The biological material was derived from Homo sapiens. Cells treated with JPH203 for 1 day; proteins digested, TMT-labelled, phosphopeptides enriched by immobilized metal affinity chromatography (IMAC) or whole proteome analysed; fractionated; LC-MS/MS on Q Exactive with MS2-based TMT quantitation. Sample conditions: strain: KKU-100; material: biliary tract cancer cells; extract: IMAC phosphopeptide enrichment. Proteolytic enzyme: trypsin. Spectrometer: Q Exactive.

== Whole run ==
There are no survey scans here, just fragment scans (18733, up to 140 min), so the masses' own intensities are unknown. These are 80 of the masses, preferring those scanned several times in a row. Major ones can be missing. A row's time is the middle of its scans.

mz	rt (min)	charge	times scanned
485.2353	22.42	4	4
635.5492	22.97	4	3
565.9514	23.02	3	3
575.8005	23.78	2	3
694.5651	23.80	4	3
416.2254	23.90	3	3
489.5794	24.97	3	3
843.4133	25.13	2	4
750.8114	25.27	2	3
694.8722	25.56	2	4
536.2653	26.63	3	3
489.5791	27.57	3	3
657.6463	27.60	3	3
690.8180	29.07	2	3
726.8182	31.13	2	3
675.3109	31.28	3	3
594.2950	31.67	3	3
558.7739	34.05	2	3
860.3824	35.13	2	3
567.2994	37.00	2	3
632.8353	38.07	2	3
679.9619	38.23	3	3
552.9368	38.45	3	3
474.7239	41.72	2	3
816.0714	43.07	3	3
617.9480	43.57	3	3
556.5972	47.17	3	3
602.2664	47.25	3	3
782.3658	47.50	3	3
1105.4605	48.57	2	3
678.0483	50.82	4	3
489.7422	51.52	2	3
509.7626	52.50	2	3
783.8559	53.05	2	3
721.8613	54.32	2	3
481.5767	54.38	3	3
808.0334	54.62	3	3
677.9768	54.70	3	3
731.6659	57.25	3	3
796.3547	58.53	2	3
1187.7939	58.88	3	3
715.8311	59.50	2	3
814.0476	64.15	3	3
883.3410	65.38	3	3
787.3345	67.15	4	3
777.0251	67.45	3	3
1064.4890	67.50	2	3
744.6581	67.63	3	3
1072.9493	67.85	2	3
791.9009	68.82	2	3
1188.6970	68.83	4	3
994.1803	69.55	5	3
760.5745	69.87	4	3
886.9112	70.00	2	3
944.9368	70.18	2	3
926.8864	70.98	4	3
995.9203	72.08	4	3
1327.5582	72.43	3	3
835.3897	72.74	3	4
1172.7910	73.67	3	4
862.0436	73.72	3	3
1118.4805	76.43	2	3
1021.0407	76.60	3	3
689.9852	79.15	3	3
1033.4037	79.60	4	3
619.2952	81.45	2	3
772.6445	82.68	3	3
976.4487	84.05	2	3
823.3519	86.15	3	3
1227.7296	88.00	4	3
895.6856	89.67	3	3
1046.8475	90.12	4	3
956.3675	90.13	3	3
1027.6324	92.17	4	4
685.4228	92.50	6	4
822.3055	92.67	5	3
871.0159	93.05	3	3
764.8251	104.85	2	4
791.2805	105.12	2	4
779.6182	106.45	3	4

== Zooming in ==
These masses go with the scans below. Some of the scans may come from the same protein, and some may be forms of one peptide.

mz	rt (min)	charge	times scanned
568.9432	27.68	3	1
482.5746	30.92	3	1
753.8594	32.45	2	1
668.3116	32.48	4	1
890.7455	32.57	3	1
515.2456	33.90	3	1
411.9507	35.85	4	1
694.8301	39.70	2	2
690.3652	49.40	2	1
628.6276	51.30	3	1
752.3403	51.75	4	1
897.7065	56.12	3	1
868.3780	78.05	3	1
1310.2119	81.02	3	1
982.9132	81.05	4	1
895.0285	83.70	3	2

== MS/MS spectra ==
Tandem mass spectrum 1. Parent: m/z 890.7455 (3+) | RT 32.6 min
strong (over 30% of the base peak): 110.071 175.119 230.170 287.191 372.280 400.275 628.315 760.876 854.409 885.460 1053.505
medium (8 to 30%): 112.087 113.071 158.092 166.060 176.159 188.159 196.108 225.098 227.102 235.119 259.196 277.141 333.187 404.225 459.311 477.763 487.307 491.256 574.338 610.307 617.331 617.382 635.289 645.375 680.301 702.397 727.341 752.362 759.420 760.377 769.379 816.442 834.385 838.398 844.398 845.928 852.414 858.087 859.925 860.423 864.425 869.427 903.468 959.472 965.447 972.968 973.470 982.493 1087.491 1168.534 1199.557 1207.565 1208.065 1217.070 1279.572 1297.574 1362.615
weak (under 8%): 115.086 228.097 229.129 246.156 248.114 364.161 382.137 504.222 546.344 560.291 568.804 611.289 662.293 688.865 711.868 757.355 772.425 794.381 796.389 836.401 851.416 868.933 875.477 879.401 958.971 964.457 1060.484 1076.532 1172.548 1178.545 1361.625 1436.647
Identified fragments:
m/z 175.12: y1
m/z 246.16: y2
m/z 333.19: y3
m/z 404.23: y4
m/z 491.26: y5
m/z 628.32: y6
m/z 757.36: y7
m/z 854.41: y8
m/z 1053.51: y10
m/z 1168.53: y11
m/z 1297.57: y12
m/z 727.34: y13^2
m/z 844.40: y15^2
m/z 287.19: b1
m/z 400.28: b2
m/z 487.31: b3
m/z 574.34: b4
m/z 645.38: b5
m/z 702.40: b6
m/z 759.42: b7
m/z 816.44: b8
m/z 158.09: y1-NH3
m/z 229.13: y2-NH3
m/z 610.31: y6-H2O
m/z 611.29: y6-NH3
m/z 836.40: y8-H2O
m/z 964.46: y9-H2O
m/z 1279.57: y12-H2O
m/z 1436.65: y13-NH3
m/z 885.46: b9-H3PO4
m/z 560.29: b11-H3PO4^2
m/z 760.38: b14-H3PO4^2
m/z 859.93: b16-H3PO4^2
m/z 972.97: b18-H3PO4^2
m/z 259.20: a1
m/z 372.28: a2
m/z 459.31: a3
m/z 546.34: a4
m/z 617.38: a5
m/z 858.09: prec-H3PO4^3
m/z 225.10: HS internal
m/z 227.10: PE internal
m/z 235.12: PH internal
m/z 364.16: PEH internal
m/z 635.29: PHRED internal
m/z 110.07: imm(H)
m/z 112.09: imm(R-NH3)
m/z 230.17: tag ion
m/z 760.88: b14-H3PO4^2 iso1
m/z 860.42: b16-H3PO4^2 iso1
m/z 973.47: b18-H3PO4^2 iso1
Candidate sequences:
1) [TMT6plex]-GLSSAGGGS[Phospho]PHREDAQPEHSASAR, 0.99

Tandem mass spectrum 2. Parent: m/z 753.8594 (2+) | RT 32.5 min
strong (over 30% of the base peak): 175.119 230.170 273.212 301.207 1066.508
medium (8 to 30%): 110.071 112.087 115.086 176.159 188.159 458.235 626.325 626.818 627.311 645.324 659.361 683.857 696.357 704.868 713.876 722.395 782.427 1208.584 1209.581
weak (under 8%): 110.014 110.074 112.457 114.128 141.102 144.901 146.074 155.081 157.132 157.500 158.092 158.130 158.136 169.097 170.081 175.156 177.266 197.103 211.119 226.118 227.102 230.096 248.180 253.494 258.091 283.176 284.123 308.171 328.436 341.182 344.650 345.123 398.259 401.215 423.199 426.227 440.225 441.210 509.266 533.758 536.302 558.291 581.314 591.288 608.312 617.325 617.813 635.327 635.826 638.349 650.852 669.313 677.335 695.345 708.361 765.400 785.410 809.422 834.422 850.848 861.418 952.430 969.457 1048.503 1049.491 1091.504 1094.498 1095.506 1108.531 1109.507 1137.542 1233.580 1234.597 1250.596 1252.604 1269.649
Identified fragments:
m/z 175.12: y1
m/z 401.22: y3
m/z 458.24: y4
m/z 782.43: y7
m/z 301.21: b1
m/z 398.26: b2
m/z 558.29: b3
m/z 1049.49: b7
m/z 158.09: y1-NH3
m/z 440.23: y4-H2O
m/z 441.21: y4-NH3
m/z 765.40: y7-NH3
m/z 426.23: y8-H3PO4^2
m/z 1108.53: y10-H3PO4
m/z 627.31: b4-H3PO4
m/z 617.81: b10-H3PO4^2
m/z 273.21: a1
m/z 704.87: prec-H3PO4^2
m/z 284.12: GPE internal
m/z 608.31: PARGPE internal
m/z 112.09: imm(R-NH3)
m/z 230.17: tag ion
Candidate sequences:
1) [TMT6plex]-APC[Carbamidomethyl]S[Phospho]PARGPER, 0.99

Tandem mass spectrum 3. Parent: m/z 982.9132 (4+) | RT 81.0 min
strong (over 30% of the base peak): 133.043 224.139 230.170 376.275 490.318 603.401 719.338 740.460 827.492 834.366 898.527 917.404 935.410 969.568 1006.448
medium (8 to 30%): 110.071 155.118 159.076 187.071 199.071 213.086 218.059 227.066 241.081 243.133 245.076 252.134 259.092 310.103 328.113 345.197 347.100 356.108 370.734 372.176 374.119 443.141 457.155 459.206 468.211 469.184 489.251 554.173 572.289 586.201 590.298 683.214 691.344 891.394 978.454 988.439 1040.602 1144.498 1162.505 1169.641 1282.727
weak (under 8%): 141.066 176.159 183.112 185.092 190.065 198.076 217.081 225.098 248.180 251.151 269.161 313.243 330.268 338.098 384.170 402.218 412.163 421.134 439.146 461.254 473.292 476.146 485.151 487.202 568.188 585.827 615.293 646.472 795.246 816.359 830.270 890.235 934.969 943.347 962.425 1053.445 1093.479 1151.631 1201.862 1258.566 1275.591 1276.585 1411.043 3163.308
Identified fragments:
m/z 376.28: y1
m/z 490.32: y2
m/z 603.40: y3
m/z 740.46: y4
m/z 370.73: y4^2
m/z 827.49: y5
m/z 898.53: y6
m/z 969.57: y7
m/z 1040.60: y8
m/z 1169.64: y9
m/z 1282.73: y10
m/z 345.20: b1
m/z 402.22: b2
m/z 489.25: b3
m/z 590.30: b4
m/z 719.34: b5
m/z 834.37: b6
m/z 935.41: b7
m/z 1006.45: b8
m/z 1093.48: b9
m/z 473.29: y2-NH3
m/z 1151.63: y9-H2O
m/z 572.29: b4-H2O
m/z 816.36: b6-H2O
m/z 917.40: b7-H2O
m/z 988.44: b8-H2O
m/z 1162.51: b10-H3PO4
m/z 1275.59: b11-H3PO4
m/z 461.25: a3
m/z 691.34: a5
m/z 978.45: a8
m/z 141.07: AS-H2O internal
m/z 159.08: AS internal
m/z 187.07: GE internal
m/z 190.07: C[Carbamidomethyl]G-CO internal
m/z 199.07: DT-H2O internal
m/z 217.08: DT internal
m/z 218.06: C[Carbamidomethyl]G internal
m/z 225.10: SH internal
m/z 227.07: ED-H2O internal
m/z 241.08: EE-H2O internal
m/z 243.13: EL internal
m/z 245.08: ED internal
m/z 251.15: HL internal
m/z 259.09: EE internal
m/z 347.10: C[Carbamidomethyl]GE internal
m/z 356.11: EED-H2O internal
m/z 372.18: EEL internal
m/z 374.12: EED internal
m/z 476.15: C[Carbamidomethyl]GEE internal
m/z 487.20: DEEL internal
m/z 110.07: imm(H)
m/z 133.04: imm(C(cam))
m/z 230.17: tag ion
m/z 1276.59: b11-H3PO4 iso1
Candidate sequences:
1) [TMT6plex]-DGSTEDTASS[Phospho]LC[Carbamidomethyl]GEEDT[Phospho]EDEELEAAASHLNK[TMT6plex], 0.95

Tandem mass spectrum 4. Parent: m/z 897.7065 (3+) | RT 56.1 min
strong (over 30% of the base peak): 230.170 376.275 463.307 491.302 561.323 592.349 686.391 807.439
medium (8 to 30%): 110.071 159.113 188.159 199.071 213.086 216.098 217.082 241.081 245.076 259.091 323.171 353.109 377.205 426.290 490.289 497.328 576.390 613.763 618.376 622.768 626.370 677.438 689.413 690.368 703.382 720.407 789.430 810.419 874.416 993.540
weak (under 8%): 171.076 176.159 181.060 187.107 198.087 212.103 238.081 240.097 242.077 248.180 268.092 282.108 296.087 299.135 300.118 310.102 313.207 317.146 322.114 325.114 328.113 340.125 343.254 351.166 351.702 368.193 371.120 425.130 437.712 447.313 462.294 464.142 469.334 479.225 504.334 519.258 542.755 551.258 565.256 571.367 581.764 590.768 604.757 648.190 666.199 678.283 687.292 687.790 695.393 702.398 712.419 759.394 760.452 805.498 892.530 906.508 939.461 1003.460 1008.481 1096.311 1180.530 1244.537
Identified fragments:
m/z 376.28: y1
m/z 491.30: y2
m/z 592.35: y3
m/z 720.41: y4
m/z 807.44: y5
m/z 906.51: y6
m/z 993.54: y7
m/z 377.21: b1
m/z 490.29: b2
m/z 561.32: b3
m/z 690.37: b4
m/z 702.40: y4-H2O
m/z 703.38: y4-NH3
m/z 351.70: y4-H2O^2
m/z 789.43: y5-H2O
m/z 426.29: b2-CH4SO
m/z 497.33: b3-CH4SO
m/z 626.37: b4-CH4SO
m/z 759.39: b5-H3PO4
m/z 874.42: b6-H3PO4
m/z 1003.46: b7-H3PO4
m/z 462.29: a2
m/z 299.14: SQT-H2O internal
m/z 317.15: SQT internal
m/z 230.17: tag ion
Candidate sequences:
1) [TMT6plex]-M[Oxidation]LAES[Phospho]DES[Phospho]GDEESVSQTDK[TMT6plex], 0.98

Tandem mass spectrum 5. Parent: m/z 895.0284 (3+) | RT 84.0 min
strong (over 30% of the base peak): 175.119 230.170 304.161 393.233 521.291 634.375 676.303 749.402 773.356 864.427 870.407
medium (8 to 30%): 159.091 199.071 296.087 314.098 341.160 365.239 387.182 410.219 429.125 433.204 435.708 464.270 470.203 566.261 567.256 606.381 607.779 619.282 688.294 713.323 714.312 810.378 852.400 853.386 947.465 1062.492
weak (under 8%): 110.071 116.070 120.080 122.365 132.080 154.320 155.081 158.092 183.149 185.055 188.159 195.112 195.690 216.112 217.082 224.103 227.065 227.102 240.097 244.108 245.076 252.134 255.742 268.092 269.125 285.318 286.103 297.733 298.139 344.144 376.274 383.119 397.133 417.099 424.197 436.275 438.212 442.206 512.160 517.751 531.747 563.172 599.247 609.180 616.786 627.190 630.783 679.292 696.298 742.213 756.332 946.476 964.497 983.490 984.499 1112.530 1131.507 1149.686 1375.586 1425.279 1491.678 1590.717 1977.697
Identified fragments:
m/z 175.12: y1
m/z 304.16: y2
m/z 433.20: y3
m/z 619.28: y4
m/z 676.30: y5
m/z 773.36: y6
m/z 387.18: y6^2
m/z 870.41: y7
m/z 435.71: y7^2
m/z 983.49: y8
m/z 1112.53: y9
m/z 393.23: b1
m/z 464.27: b2
m/z 521.29: b3
m/z 634.38: b4
m/z 749.40: b5
m/z 864.43: b6
m/z 158.09: y1-NH3
m/z 756.33: y6-NH3
m/z 852.40: y7-H2O
m/z 853.39: y7-NH3
m/z 713.32: y12-H3PO4^2
m/z 947.47: b7-H3PO4
m/z 1062.49: b8-H3PO4
m/z 365.24: a1
m/z 436.28: a2
m/z 606.38: a4
m/z 155.08: PG internal
m/z 195.11: PP internal
m/z 216.11: GW-CO internal
m/z 217.08: ED-CO internal
m/z 227.07: ED-H2O internal
m/z 244.11: GW internal
m/z 245.08: ED internal
m/z 252.13: PPG internal
m/z 341.16: PGW internal
m/z 344.14: LDD internal
m/z 438.21: PPGW internal
m/z 470.20: PGWE internal
m/z 567.26: PPGWE internal
m/z 599.25: PGWEE internal
m/z 696.30: PPGWEE internal
m/z 159.09: imm(W)
m/z 230.17: tag ion
m/z 984.50: y8 iso1
Candidate sequences:
1) [TMT6plex]-YAGLDDT[Phospho]DS[Phospho]EDELPPGWEER, 0.99

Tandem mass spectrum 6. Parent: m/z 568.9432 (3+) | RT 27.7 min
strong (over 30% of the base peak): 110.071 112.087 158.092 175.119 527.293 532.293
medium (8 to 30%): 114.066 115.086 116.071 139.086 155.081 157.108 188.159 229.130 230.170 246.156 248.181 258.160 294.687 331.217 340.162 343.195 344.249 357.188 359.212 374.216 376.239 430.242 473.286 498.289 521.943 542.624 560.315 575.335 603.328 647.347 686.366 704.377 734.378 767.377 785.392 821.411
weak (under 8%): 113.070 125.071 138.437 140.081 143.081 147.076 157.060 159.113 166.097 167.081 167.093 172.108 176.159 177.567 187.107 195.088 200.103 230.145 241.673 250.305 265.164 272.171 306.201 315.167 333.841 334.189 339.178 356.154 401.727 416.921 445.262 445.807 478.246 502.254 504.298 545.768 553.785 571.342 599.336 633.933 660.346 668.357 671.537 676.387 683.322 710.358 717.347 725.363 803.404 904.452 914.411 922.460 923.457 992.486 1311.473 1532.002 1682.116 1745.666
Identified fragments:
m/z 175.12: y1
m/z 246.16: y2
m/z 374.22: y3
m/z 473.29: y4
m/z 560.32: y5
m/z 647.35: y6
m/z 734.38: y7
m/z 821.41: y8
m/z 922.46: y9
m/z 359.21: b1
m/z 258.16: b2^2
m/z 157.11: y1-H2O
m/z 158.09: y1-NH3
m/z 229.13: y2-NH3
m/z 357.19: y3-NH3
m/z 717.35: y7-NH3
m/z 803.40: y8-H2O
m/z 904.45: y9-H2O
m/z 498.29: b2-NH3
m/z 599.34: b3-NH3
m/z 343.20: b4-H3PO4^2
m/z 331.22: a1
m/z 315.17: SVQ internal
m/z 112.09: imm(R-NH3)
m/z 230.17: tag ion
m/z 923.46: y9 iso1
Candidate sequences:
1) [TMT6plex]-ERTS[Phospho]TSSSSVQAR, 0.90
2) [TMT6plex]-ERT[Phospho]STSSSSVQAR, 0.05

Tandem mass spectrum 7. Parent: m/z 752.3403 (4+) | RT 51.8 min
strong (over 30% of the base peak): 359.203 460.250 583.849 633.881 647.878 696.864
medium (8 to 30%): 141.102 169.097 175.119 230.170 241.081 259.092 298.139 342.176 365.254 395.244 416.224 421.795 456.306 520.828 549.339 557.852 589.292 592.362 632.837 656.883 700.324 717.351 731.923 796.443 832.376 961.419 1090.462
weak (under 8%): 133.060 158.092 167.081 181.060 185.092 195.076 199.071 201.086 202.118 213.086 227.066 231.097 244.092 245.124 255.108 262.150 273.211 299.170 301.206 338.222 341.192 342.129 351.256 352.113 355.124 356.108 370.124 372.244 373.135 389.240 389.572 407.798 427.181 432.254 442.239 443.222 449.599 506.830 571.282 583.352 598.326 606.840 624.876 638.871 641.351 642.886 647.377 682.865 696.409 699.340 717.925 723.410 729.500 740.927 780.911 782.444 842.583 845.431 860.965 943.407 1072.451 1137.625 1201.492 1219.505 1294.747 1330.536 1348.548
Identified fragments:
m/z 175.12: y1
m/z 262.15: y2
m/z 359.20: y3
m/z 460.25: y4
m/z 589.29: y5
m/z 717.35: y6
m/z 832.38: y7
m/z 961.42: y8
m/z 1090.46: y9
m/z 1219.51: y10
m/z 1348.55: y11
m/z 301.21: b1
m/z 372.24: b2
m/z 729.50: b3
m/z 365.25: b3^2
m/z 842.58: b4
m/z 421.80: b4^2
m/z 598.33: b7^2
m/z 158.09: y1-NH3
m/z 245.12: y2-NH3
m/z 341.19: y3-H2O
m/z 342.18: y3-NH3
m/z 442.24: y4-H2O
m/z 443.22: y4-NH3
m/z 571.28: y5-H2O
m/z 699.34: y6-H2O
m/z 700.32: y6-NH3
m/z 943.41: y8-H2O
m/z 1072.45: y9-H2O
m/z 1201.49: y10-H2O
m/z 1330.54: y11-H2O
m/z 456.31: b5-H3PO4^2
m/z 520.83: b6-H3PO4^2
m/z 549.34: b7-H3PO4^2
m/z 632.84: b8-H3PO4^2
m/z 696.86: b9-H3PO4^2
m/z 780.91: b11-H3PO4^2
m/z 845.43: b12-H3PO4^2
m/z 273.21: a1
m/z 141.10: PA-CO internal
m/z 167.08: PS-H2O internal
m/z 169.10: PA internal
m/z 185.09: PS internal
m/z 201.09: AE internal
m/z 213.09: ET-H2O internal
m/z 231.10: ET internal
m/z 241.08: EE-H2O internal
m/z 244.09: DQ internal
m/z 259.09: EE internal
m/z 298.14: PAE internal
m/z 355.12: EDQ-H2O internal
m/z 373.14: EDQ internal
m/z 427.18: PAEE internal
m/z 230.17: tag ion
Candidate sequences:
1) [TMT6plex]-AAK[TMT6plex]LS[Phospho]EGS[Phospho]QPAEEEEDQETPSR, 0.99

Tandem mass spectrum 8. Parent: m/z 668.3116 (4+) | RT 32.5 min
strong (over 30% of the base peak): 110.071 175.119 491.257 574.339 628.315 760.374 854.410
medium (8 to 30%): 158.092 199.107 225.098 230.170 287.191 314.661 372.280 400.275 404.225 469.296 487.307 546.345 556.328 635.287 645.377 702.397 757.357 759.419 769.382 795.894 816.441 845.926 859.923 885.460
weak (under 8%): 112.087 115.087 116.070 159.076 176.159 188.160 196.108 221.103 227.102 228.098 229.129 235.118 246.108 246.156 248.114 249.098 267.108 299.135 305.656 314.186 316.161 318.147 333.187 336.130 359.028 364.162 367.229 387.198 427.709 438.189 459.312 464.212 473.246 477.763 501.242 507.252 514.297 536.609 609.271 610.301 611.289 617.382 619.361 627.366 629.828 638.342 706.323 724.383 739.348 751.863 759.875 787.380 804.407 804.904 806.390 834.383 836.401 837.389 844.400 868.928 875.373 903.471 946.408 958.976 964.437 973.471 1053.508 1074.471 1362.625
Same neutral mass as scan 1, at another charge and at about the same time. Shared peaks include scan 1's y3, y4, y5, y6, y7, y8, y10 and y15^2.
Identified fragments:
m/z 175.12: y1
m/z 246.16: y2
m/z 333.19: y3
m/z 404.23: y4
m/z 491.26: y5
m/z 628.32: y6
m/z 314.66: y6^2
m/z 757.36: y7
m/z 854.41: y8
m/z 427.71: y8^2
m/z 1053.51: y10
m/z 844.40: y15^2
m/z 287.19: b1
m/z 400.28: b2
m/z 487.31: b3
m/z 574.34: b4
m/z 645.38: b5
m/z 702.40: b6
m/z 759.42: b7
m/z 816.44: b8
m/z 158.09: y1-NH3
m/z 229.13: y2-NH3
m/z 316.16: y3-NH3
m/z 387.20: y4-NH3
m/z 473.25: y5-H2O
m/z 610.30: y6-H2O
m/z 611.29: y6-NH3
m/z 305.66: y6-H2O^2
m/z 739.35: y7-H2O
m/z 836.40: y8-H2O
m/z 837.39: y8-NH3
m/z 964.44: y19-H3PO4^2
m/z 469.30: b3-H2O
m/z 556.33: b4-H2O
m/z 627.37: b5-H2O
m/z 885.46: b9-H3PO4
m/z 638.34: b12-H3PO4^2
m/z 760.37: b14-H3PO4^2
m/z 795.89: b15-H3PO4^2
m/z 859.92: b16-H3PO4^2
m/z 372.28: a2
m/z 459.31: a3
m/z 546.35: a4
m/z 617.38: a5
m/z 159.08: SA internal
m/z 199.11: PE-CO internal
m/z 225.10: HS internal
m/z 227.10: PE internal
m/z 228.10: SSA-H2O internal
m/z 235.12: PH internal
m/z 246.11: SSA internal
m/z 249.10: EH-H2O internal
m/z 267.11: EH internal
m/z 364.16: PEH internal
m/z 635.29: PHRED internal
m/z 706.32: PHREDA internal
m/z 110.07: imm(H)
m/z 112.09: imm(R-NH3)
m/z 230.17: tag ion
Candidate sequences:
1) [TMT6plex]-GLSSAGGGS[Phospho]PHREDAQPEHSASAR, 0.99

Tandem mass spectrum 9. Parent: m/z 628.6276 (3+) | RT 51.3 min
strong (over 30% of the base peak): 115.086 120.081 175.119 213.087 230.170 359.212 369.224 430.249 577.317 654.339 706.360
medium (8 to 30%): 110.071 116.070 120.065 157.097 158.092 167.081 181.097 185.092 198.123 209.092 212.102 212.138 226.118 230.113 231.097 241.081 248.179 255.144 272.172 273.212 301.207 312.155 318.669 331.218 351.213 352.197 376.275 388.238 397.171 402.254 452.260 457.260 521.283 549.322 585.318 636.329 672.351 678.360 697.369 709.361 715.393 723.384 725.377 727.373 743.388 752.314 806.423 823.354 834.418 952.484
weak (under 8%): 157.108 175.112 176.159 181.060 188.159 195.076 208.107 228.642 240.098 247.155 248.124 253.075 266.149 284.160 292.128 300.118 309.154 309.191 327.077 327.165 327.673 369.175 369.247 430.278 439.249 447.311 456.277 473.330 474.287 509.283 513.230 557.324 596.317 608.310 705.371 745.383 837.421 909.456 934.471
Identified fragments:
m/z 175.12: y1
m/z 272.17: y2
m/z 369.22: y3
m/z 359.21: b1
m/z 430.25: b2
m/z 577.32: b3
m/z 706.36: b4
m/z 834.42: b5
m/z 157.11: y1-H2O
m/z 158.09: y1-NH3
m/z 255.14: y2-NH3
m/z 351.21: y3-H2O
m/z 352.20: y3-NH3
m/z 452.26: y4-H3PO4
m/z 727.37: y7-H3PO4
m/z 952.48: y9-H3PO4
m/z 331.22: a1
m/z 402.25: a2
m/z 549.32: a3
m/z 678.36: a4
m/z 806.42: a5
m/z 198.12: QP-CO internal
m/z 212.10: QT-H2O internal
m/z 226.12: QP internal
m/z 230.11: QT internal
m/z 309.15: PQT-H2O internal
m/z 327.17: PQT internal
m/z 120.08: imm(F)
m/z 230.17: tag ion
Candidate sequences:
1) [TMT6plex]-EAFEQPQTSST[Phospho]PPR, 0.70
2) [TMT6plex]-EAFEQPQTSS[Phospho]TPPR, 0.10
3) [TMT6plex]-EAFEQPQTS[Phospho]STPPR, 0.05

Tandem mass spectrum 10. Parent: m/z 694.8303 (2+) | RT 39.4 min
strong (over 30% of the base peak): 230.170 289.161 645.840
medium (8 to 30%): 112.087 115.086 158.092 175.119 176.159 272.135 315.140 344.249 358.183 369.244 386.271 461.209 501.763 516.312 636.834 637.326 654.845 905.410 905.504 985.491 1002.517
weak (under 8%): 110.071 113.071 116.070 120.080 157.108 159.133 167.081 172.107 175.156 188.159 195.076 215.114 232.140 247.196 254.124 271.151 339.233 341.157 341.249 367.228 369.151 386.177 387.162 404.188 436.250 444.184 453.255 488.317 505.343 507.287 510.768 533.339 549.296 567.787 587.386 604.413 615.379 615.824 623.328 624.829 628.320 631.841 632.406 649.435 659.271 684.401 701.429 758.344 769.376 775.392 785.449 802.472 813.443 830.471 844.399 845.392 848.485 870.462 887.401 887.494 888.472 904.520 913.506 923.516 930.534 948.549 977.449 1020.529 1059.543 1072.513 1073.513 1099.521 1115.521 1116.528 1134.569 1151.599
Identified fragments:
m/z 175.12: y1
m/z 232.14: y2
m/z 289.16: y3
m/z 404.19: y4
m/z 461.21: y5
m/z 386.27: b1
m/z 533.34: b2
m/z 632.41: b3
m/z 157.11: y1-H2O
m/z 158.09: y1-NH3
m/z 215.11: y2-NH3
m/z 271.15: y3-H2O
m/z 272.14: y3-NH3
m/z 386.18: y4-H2O
m/z 387.16: y4-NH3
m/z 444.18: y5-NH3
m/z 659.27: y7-H3PO4
m/z 758.34: y8-H3PO4
m/z 905.41: y9-H3PO4
m/z 516.31: b2-NH3
m/z 615.38: b3-NH3
m/z 701.43: b4-H3PO4
m/z 830.47: b5-H3PO4
m/z 887.49: b6-H3PO4
m/z 1002.52: b7-H3PO4
m/z 501.76: b7-H3PO4^2
m/z 1059.54: b8-H3PO4
m/z 505.34: a2
m/z 604.41: a3
m/z 645.84: prec-H3PO4^2
m/z 112.09: imm(R-NH3)
m/z 120.08: imm(F)
m/z 230.17: tag ion
Candidate sequences:
1) [TMT6plex]-RFVS[Phospho]EGDGGR, 0.99

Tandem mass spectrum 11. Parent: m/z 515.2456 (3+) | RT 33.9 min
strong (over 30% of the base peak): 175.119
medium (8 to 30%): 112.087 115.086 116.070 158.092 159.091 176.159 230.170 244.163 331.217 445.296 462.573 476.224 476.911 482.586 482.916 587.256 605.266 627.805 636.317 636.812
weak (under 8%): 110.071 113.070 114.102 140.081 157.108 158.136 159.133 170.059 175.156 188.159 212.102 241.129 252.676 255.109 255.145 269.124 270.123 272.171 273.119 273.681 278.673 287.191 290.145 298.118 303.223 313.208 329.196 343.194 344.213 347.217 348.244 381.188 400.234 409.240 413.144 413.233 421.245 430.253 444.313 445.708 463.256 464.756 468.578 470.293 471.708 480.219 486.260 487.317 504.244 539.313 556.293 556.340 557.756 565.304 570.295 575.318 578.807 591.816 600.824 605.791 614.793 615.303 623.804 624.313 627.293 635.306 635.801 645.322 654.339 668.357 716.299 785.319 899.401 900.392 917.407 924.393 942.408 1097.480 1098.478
Identified fragments:
m/z 175.12: y1
m/z 290.15: y2
m/z 476.22: y3
m/z 605.27: y4
m/z 381.19: y5^2
m/z 445.71: y6^2
m/z 331.22: b1
m/z 487.32: b2
m/z 244.16: b2^2
m/z 157.11: y1-H2O
m/z 158.09: y1-NH3
m/z 273.12: y2-NH3
m/z 587.26: y4-H2O
m/z 480.22: y7-H3PO4^2
m/z 470.29: b2-NH3
m/z 556.34: b3-H3PO4
m/z 278.67: b3-H3PO4^2
m/z 343.19: b4-H3PO4^2
m/z 421.25: b5-H3PO4^2
m/z 578.81: b7-H3PO4^2
m/z 303.22: a1
m/z 482.59: prec-H3PO4^3
m/z 112.09: imm(R-NH3)
m/z 159.09: imm(W)
m/z 230.17: tag ion
m/z 482.92: prec-H3PO4^3 iso1
Candidate sequences:
1) [TMT6plex]-TRS[Phospho]EREWDR, 0.99

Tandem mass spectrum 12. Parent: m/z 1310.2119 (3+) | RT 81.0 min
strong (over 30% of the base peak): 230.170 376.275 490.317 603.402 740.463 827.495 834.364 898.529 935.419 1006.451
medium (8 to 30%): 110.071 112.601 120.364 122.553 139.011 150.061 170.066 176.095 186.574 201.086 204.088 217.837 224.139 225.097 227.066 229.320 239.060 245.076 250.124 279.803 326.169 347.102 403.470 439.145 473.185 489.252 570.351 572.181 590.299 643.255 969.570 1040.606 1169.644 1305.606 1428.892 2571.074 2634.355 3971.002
Identified fragments:
m/z 376.28: y1
m/z 490.32: y2
m/z 603.40: y3
m/z 740.46: y4
m/z 827.50: y5
m/z 898.53: y6
m/z 969.57: y7
m/z 1040.61: y8
m/z 1169.64: y9
m/z 489.25: b3
m/z 590.30: b4
m/z 834.36: b6
m/z 935.42: b7
m/z 1006.45: b8
m/z 201.09: EA internal
m/z 225.10: SH internal
m/z 227.07: ED-H2O internal
m/z 245.08: ED internal
m/z 347.10: C[Carbamidomethyl]GE internal
m/z 110.07: imm(H)
m/z 230.17: tag ion
Candidate sequences:
1) [TMT6plex]-DGSTEDTASS[Phospho]LC[Carbamidomethyl]GEEDT[Phospho]EDEELEAAASHLNK[TMT6plex], 0.45
2) [TMT6plex]-DGSTEDTAS[Phospho]S[Phospho]LC[Carbamidomethyl]GEEDTEDEELEAAASHLNK[TMT6plex], 0.25
3) [TMT6plex]-DGSTEDTAS[Phospho]SLC[Carbamidomethyl]GEEDT[Phospho]EDEELEAAASHLNK[TMT6plex], 0.15

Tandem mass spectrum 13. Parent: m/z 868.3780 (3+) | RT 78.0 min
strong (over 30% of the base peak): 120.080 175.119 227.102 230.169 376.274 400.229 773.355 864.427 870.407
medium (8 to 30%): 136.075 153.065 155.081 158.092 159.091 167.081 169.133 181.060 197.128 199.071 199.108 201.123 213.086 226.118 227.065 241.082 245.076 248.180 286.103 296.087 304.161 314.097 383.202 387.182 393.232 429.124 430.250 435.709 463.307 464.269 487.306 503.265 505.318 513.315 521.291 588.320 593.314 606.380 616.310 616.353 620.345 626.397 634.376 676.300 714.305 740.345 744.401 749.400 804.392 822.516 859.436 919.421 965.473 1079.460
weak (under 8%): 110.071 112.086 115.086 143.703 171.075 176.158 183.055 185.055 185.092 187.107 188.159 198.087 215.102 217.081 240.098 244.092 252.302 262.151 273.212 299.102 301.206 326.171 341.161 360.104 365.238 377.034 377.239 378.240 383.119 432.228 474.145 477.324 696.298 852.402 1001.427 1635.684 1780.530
Compared with scan 5, the neutral mass is about 79.95 Da lighter. Shared peaks include scan 5's b6, y1, y2, y5, y6, y6^2, y7 and y7^2.
Identified fragments:
m/z 175.12: y1
m/z 304.16: y2
m/z 676.30: y5
m/z 773.36: y6
m/z 387.18: y6^2
m/z 870.41: y7
m/z 435.71: y7^2
m/z 393.23: b1
m/z 464.27: b2
m/z 521.29: b3
m/z 634.38: b4
m/z 749.40: b5
m/z 864.43: b6
m/z 965.47: b7
m/z 158.09: y1-NH3
m/z 852.40: y7-H2O
m/z 365.24: a1
m/z 606.38: a4
m/z 341.16: PGW internal
m/z 696.30: PPGWEE internal
m/z 112.09: imm(R-NH3)
m/z 136.08: imm(Y)
m/z 159.09: imm(W)
m/z 230.17: tag ion
Candidate sequences:
1) [TMT6plex]-YAGLDDTDS[Phospho]EDELPPGWEER, 0.85
2) something else, 0.15

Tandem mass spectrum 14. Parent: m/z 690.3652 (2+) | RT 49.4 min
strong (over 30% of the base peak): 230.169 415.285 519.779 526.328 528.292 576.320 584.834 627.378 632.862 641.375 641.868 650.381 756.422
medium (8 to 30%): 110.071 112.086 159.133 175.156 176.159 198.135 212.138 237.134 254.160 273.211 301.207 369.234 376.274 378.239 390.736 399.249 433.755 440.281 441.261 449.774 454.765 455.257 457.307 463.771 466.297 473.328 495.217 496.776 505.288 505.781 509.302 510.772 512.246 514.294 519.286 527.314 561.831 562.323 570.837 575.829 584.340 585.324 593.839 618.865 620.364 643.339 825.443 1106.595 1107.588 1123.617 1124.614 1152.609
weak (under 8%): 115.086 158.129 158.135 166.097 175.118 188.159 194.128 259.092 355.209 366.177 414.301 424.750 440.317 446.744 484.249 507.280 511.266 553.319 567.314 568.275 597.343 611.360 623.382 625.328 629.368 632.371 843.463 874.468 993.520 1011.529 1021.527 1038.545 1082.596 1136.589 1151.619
Identified fragments:
m/z 756.42: y6
m/z 301.21: b1
m/z 457.31: b2
m/z 568.28: b7^2
m/z 825.44: y7-H3PO4
m/z 440.28: b2-NH3
m/z 526.33: b3-H3PO4
m/z 623.38: b4-H3PO4
m/z 454.77: b6-H3PO4^2
m/z 519.29: b7-H3PO4^2
m/z 575.83: b8-H3PO4^2
m/z 273.21: a1
m/z 641.38: prec-H3PO4^2
m/z 512.25: PREE internal
m/z 625.33: PREEI internal
m/z 112.09: imm(R-NH3)
m/z 230.17: tag ion
Candidate sequences:
1) [TMT6plex]-ARS[Phospho]PREEIL, 0.99

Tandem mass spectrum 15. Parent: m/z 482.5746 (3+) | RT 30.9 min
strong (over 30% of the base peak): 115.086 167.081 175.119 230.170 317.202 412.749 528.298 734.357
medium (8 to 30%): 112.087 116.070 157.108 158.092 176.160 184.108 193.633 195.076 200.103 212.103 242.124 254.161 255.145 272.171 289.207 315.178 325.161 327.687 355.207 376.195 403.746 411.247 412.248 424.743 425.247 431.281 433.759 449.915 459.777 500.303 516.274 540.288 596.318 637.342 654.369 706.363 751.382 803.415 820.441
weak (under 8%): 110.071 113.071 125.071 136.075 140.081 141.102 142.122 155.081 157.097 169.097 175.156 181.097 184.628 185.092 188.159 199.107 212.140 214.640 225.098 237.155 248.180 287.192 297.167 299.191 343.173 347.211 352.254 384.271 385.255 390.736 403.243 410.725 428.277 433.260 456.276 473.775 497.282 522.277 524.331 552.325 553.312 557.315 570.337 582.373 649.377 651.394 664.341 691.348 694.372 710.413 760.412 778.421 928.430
Identified fragments:
m/z 175.12: y1
m/z 272.17: y2
m/z 428.28: y3
m/z 214.64: y3^2
m/z 557.32: y4
m/z 654.37: y5
m/z 327.69: y5^2
m/z 317.20: b1
m/z 528.30: b3
m/z 157.11: y1-H2O
m/z 158.09: y1-NH3
m/z 254.16: y2-H2O
m/z 255.15: y2-NH3
m/z 411.25: y3-NH3
m/z 540.29: y4-NH3
m/z 637.34: y5-NH3
m/z 820.44: y7-H3PO4
m/z 410.73: y7-H3PO4^2
m/z 516.27: y9-H3PO4^2
m/z 694.37: b5-H3PO4
m/z 289.21: a1
m/z 500.30: a3
m/z 449.92: prec-H3PO4^3
m/z 112.09: imm(R-NH3)
m/z 230.17: tag ion
Candidate sequences:
1) [TMT6plex]-SPNPS[Phospho]PERPR, 0.99

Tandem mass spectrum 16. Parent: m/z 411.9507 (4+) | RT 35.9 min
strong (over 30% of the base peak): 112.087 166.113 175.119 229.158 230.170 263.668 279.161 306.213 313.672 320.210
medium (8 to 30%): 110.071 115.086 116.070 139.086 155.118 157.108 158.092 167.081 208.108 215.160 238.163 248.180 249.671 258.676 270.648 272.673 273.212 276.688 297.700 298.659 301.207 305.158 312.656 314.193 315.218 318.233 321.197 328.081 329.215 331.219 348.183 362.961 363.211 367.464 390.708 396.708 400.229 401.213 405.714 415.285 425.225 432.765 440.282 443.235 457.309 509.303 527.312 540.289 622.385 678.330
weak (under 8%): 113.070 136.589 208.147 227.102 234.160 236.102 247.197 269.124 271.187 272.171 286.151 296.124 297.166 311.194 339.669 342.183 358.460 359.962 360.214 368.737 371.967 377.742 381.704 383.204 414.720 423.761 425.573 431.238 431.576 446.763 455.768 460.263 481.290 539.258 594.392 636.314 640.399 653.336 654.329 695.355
Identified fragments:
m/z 175.12: y1
m/z 331.22: y2
m/z 166.11: y2^2
m/z 460.26: y3
m/z 279.16: y4^2
m/z 301.21: b1
m/z 457.31: b2
m/z 229.16: b2^2
m/z 312.66: b3^2
m/z 157.11: y1-H2O
m/z 158.09: y1-NH3
m/z 314.19: y2-NH3
m/z 443.24: y3-NH3
m/z 540.29: y4-NH3
m/z 270.65: y4-NH3^2
m/z 313.67: y5-H3PO4^2
m/z 405.71: y7-H3PO4^2
m/z 440.28: b2-NH3
m/z 263.67: b3-H3PO4^2
m/z 320.21: b4-H3PO4^2
m/z 368.74: b5-H3PO4^2
m/z 273.21: a1
m/z 227.10: PE internal
m/z 286.15: ER internal
m/z 383.20: PER internal
m/z 112.09: imm(R-NH3)
m/z 230.17: tag ion
Candidate sequences:
1) [TMT6plex]-ARS[Phospho]LPSS[Phospho]PERR, 0.85
2) [TMT6plex]-ARSLPS[Phospho]S[Phospho]PERR, 0.10

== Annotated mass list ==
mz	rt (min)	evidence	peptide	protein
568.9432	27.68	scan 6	[TMT6plex]-ERTS[Phospho]TSSSSVQAR (site uncertain)	ACIN1
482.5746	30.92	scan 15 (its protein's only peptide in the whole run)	[TMT6plex]-SPNPS[Phospho]PERPR	CEP89 (rests on one peptide)
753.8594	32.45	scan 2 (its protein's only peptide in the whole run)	[TMT6plex]-APC[Carbamidomethyl]S[Phospho]PARGPER	ZKSCAN4 (rests on one peptide)
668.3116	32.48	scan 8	[TMT6plex]-GLSSAGGGS[Phospho]PHREDAQPEHSASAR	BRF1
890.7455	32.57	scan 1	[TMT6plex]-GLSSAGGGS[Phospho]PHREDAQPEHSASAR	BRF1
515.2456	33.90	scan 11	[TMT6plex]-TRS[Phospho]EREWDR	ACIN1
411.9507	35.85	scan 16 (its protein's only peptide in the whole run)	[TMT6plex]-ARS[Phospho]LPSS[Phospho]PERR (site uncertain)	PPP1R3D (rests on one peptide)
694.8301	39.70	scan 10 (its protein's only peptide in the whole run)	[TMT6plex]-RFVS[Phospho]EGDGGR	PDCD4 (rests on one peptide)
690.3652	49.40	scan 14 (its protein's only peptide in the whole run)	[TMT6plex]-ARS[Phospho]PREEIL	KIAA0319L (rests on one peptide)
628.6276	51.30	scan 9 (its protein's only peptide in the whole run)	[TMT6plex]-EAFEQPQTSST[Phospho]PPR (site uncertain)	MAP2K6 (rests on one peptide)
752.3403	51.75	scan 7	[TMT6plex]-AAK[TMT6plex]LS[Phospho]EGS[Phospho]QPAEEEEDQETPSR	ACIN1
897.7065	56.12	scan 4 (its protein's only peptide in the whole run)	[TMT6plex]-M[Oxidation]LAES[Phospho]DES[Phospho]GDEESVSQTDK[TMT6plex]	OSBP (rests on one peptide)
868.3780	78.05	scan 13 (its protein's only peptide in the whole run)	[TMT6plex]-YAGLDDTDS[Phospho]EDELPPGWEER	WWOX (rests on one peptide)
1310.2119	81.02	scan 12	[TMT6plex]-DGSTEDTASS[Phospho]LC[Carbamidomethyl]GEEDT[Phospho]EDEELEAAASHLNK[TMT6plex] (site uncertain)	BRF1
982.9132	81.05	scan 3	[TMT6plex]-DGSTEDTASS[Phospho]LC[Carbamidomethyl]GEEDT[Phospho]EDEELEAAASHLNK[TMT6plex]	BRF1
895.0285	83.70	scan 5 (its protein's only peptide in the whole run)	[TMT6plex]-YAGLDDT[Phospho]DS[Phospho]EDELPPGWEER	WWOX (rests on one peptide)

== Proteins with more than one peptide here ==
- Scans 1, 3, 8 and 12: 2 peptides of Transcription factor IIIB 90 kDa subunit (BRF1, Q92994). These scans cover residues 349-379 and 545-568 of its 677 residues.
- Scans 6, 7 and 11: 3 peptides of Apoptotic chromatin condensation inducer in the nucleus (ACIN1, Q9UKV3). These scans cover residues 236-257, 695-707 and 1159-1167 of its 1341 residues.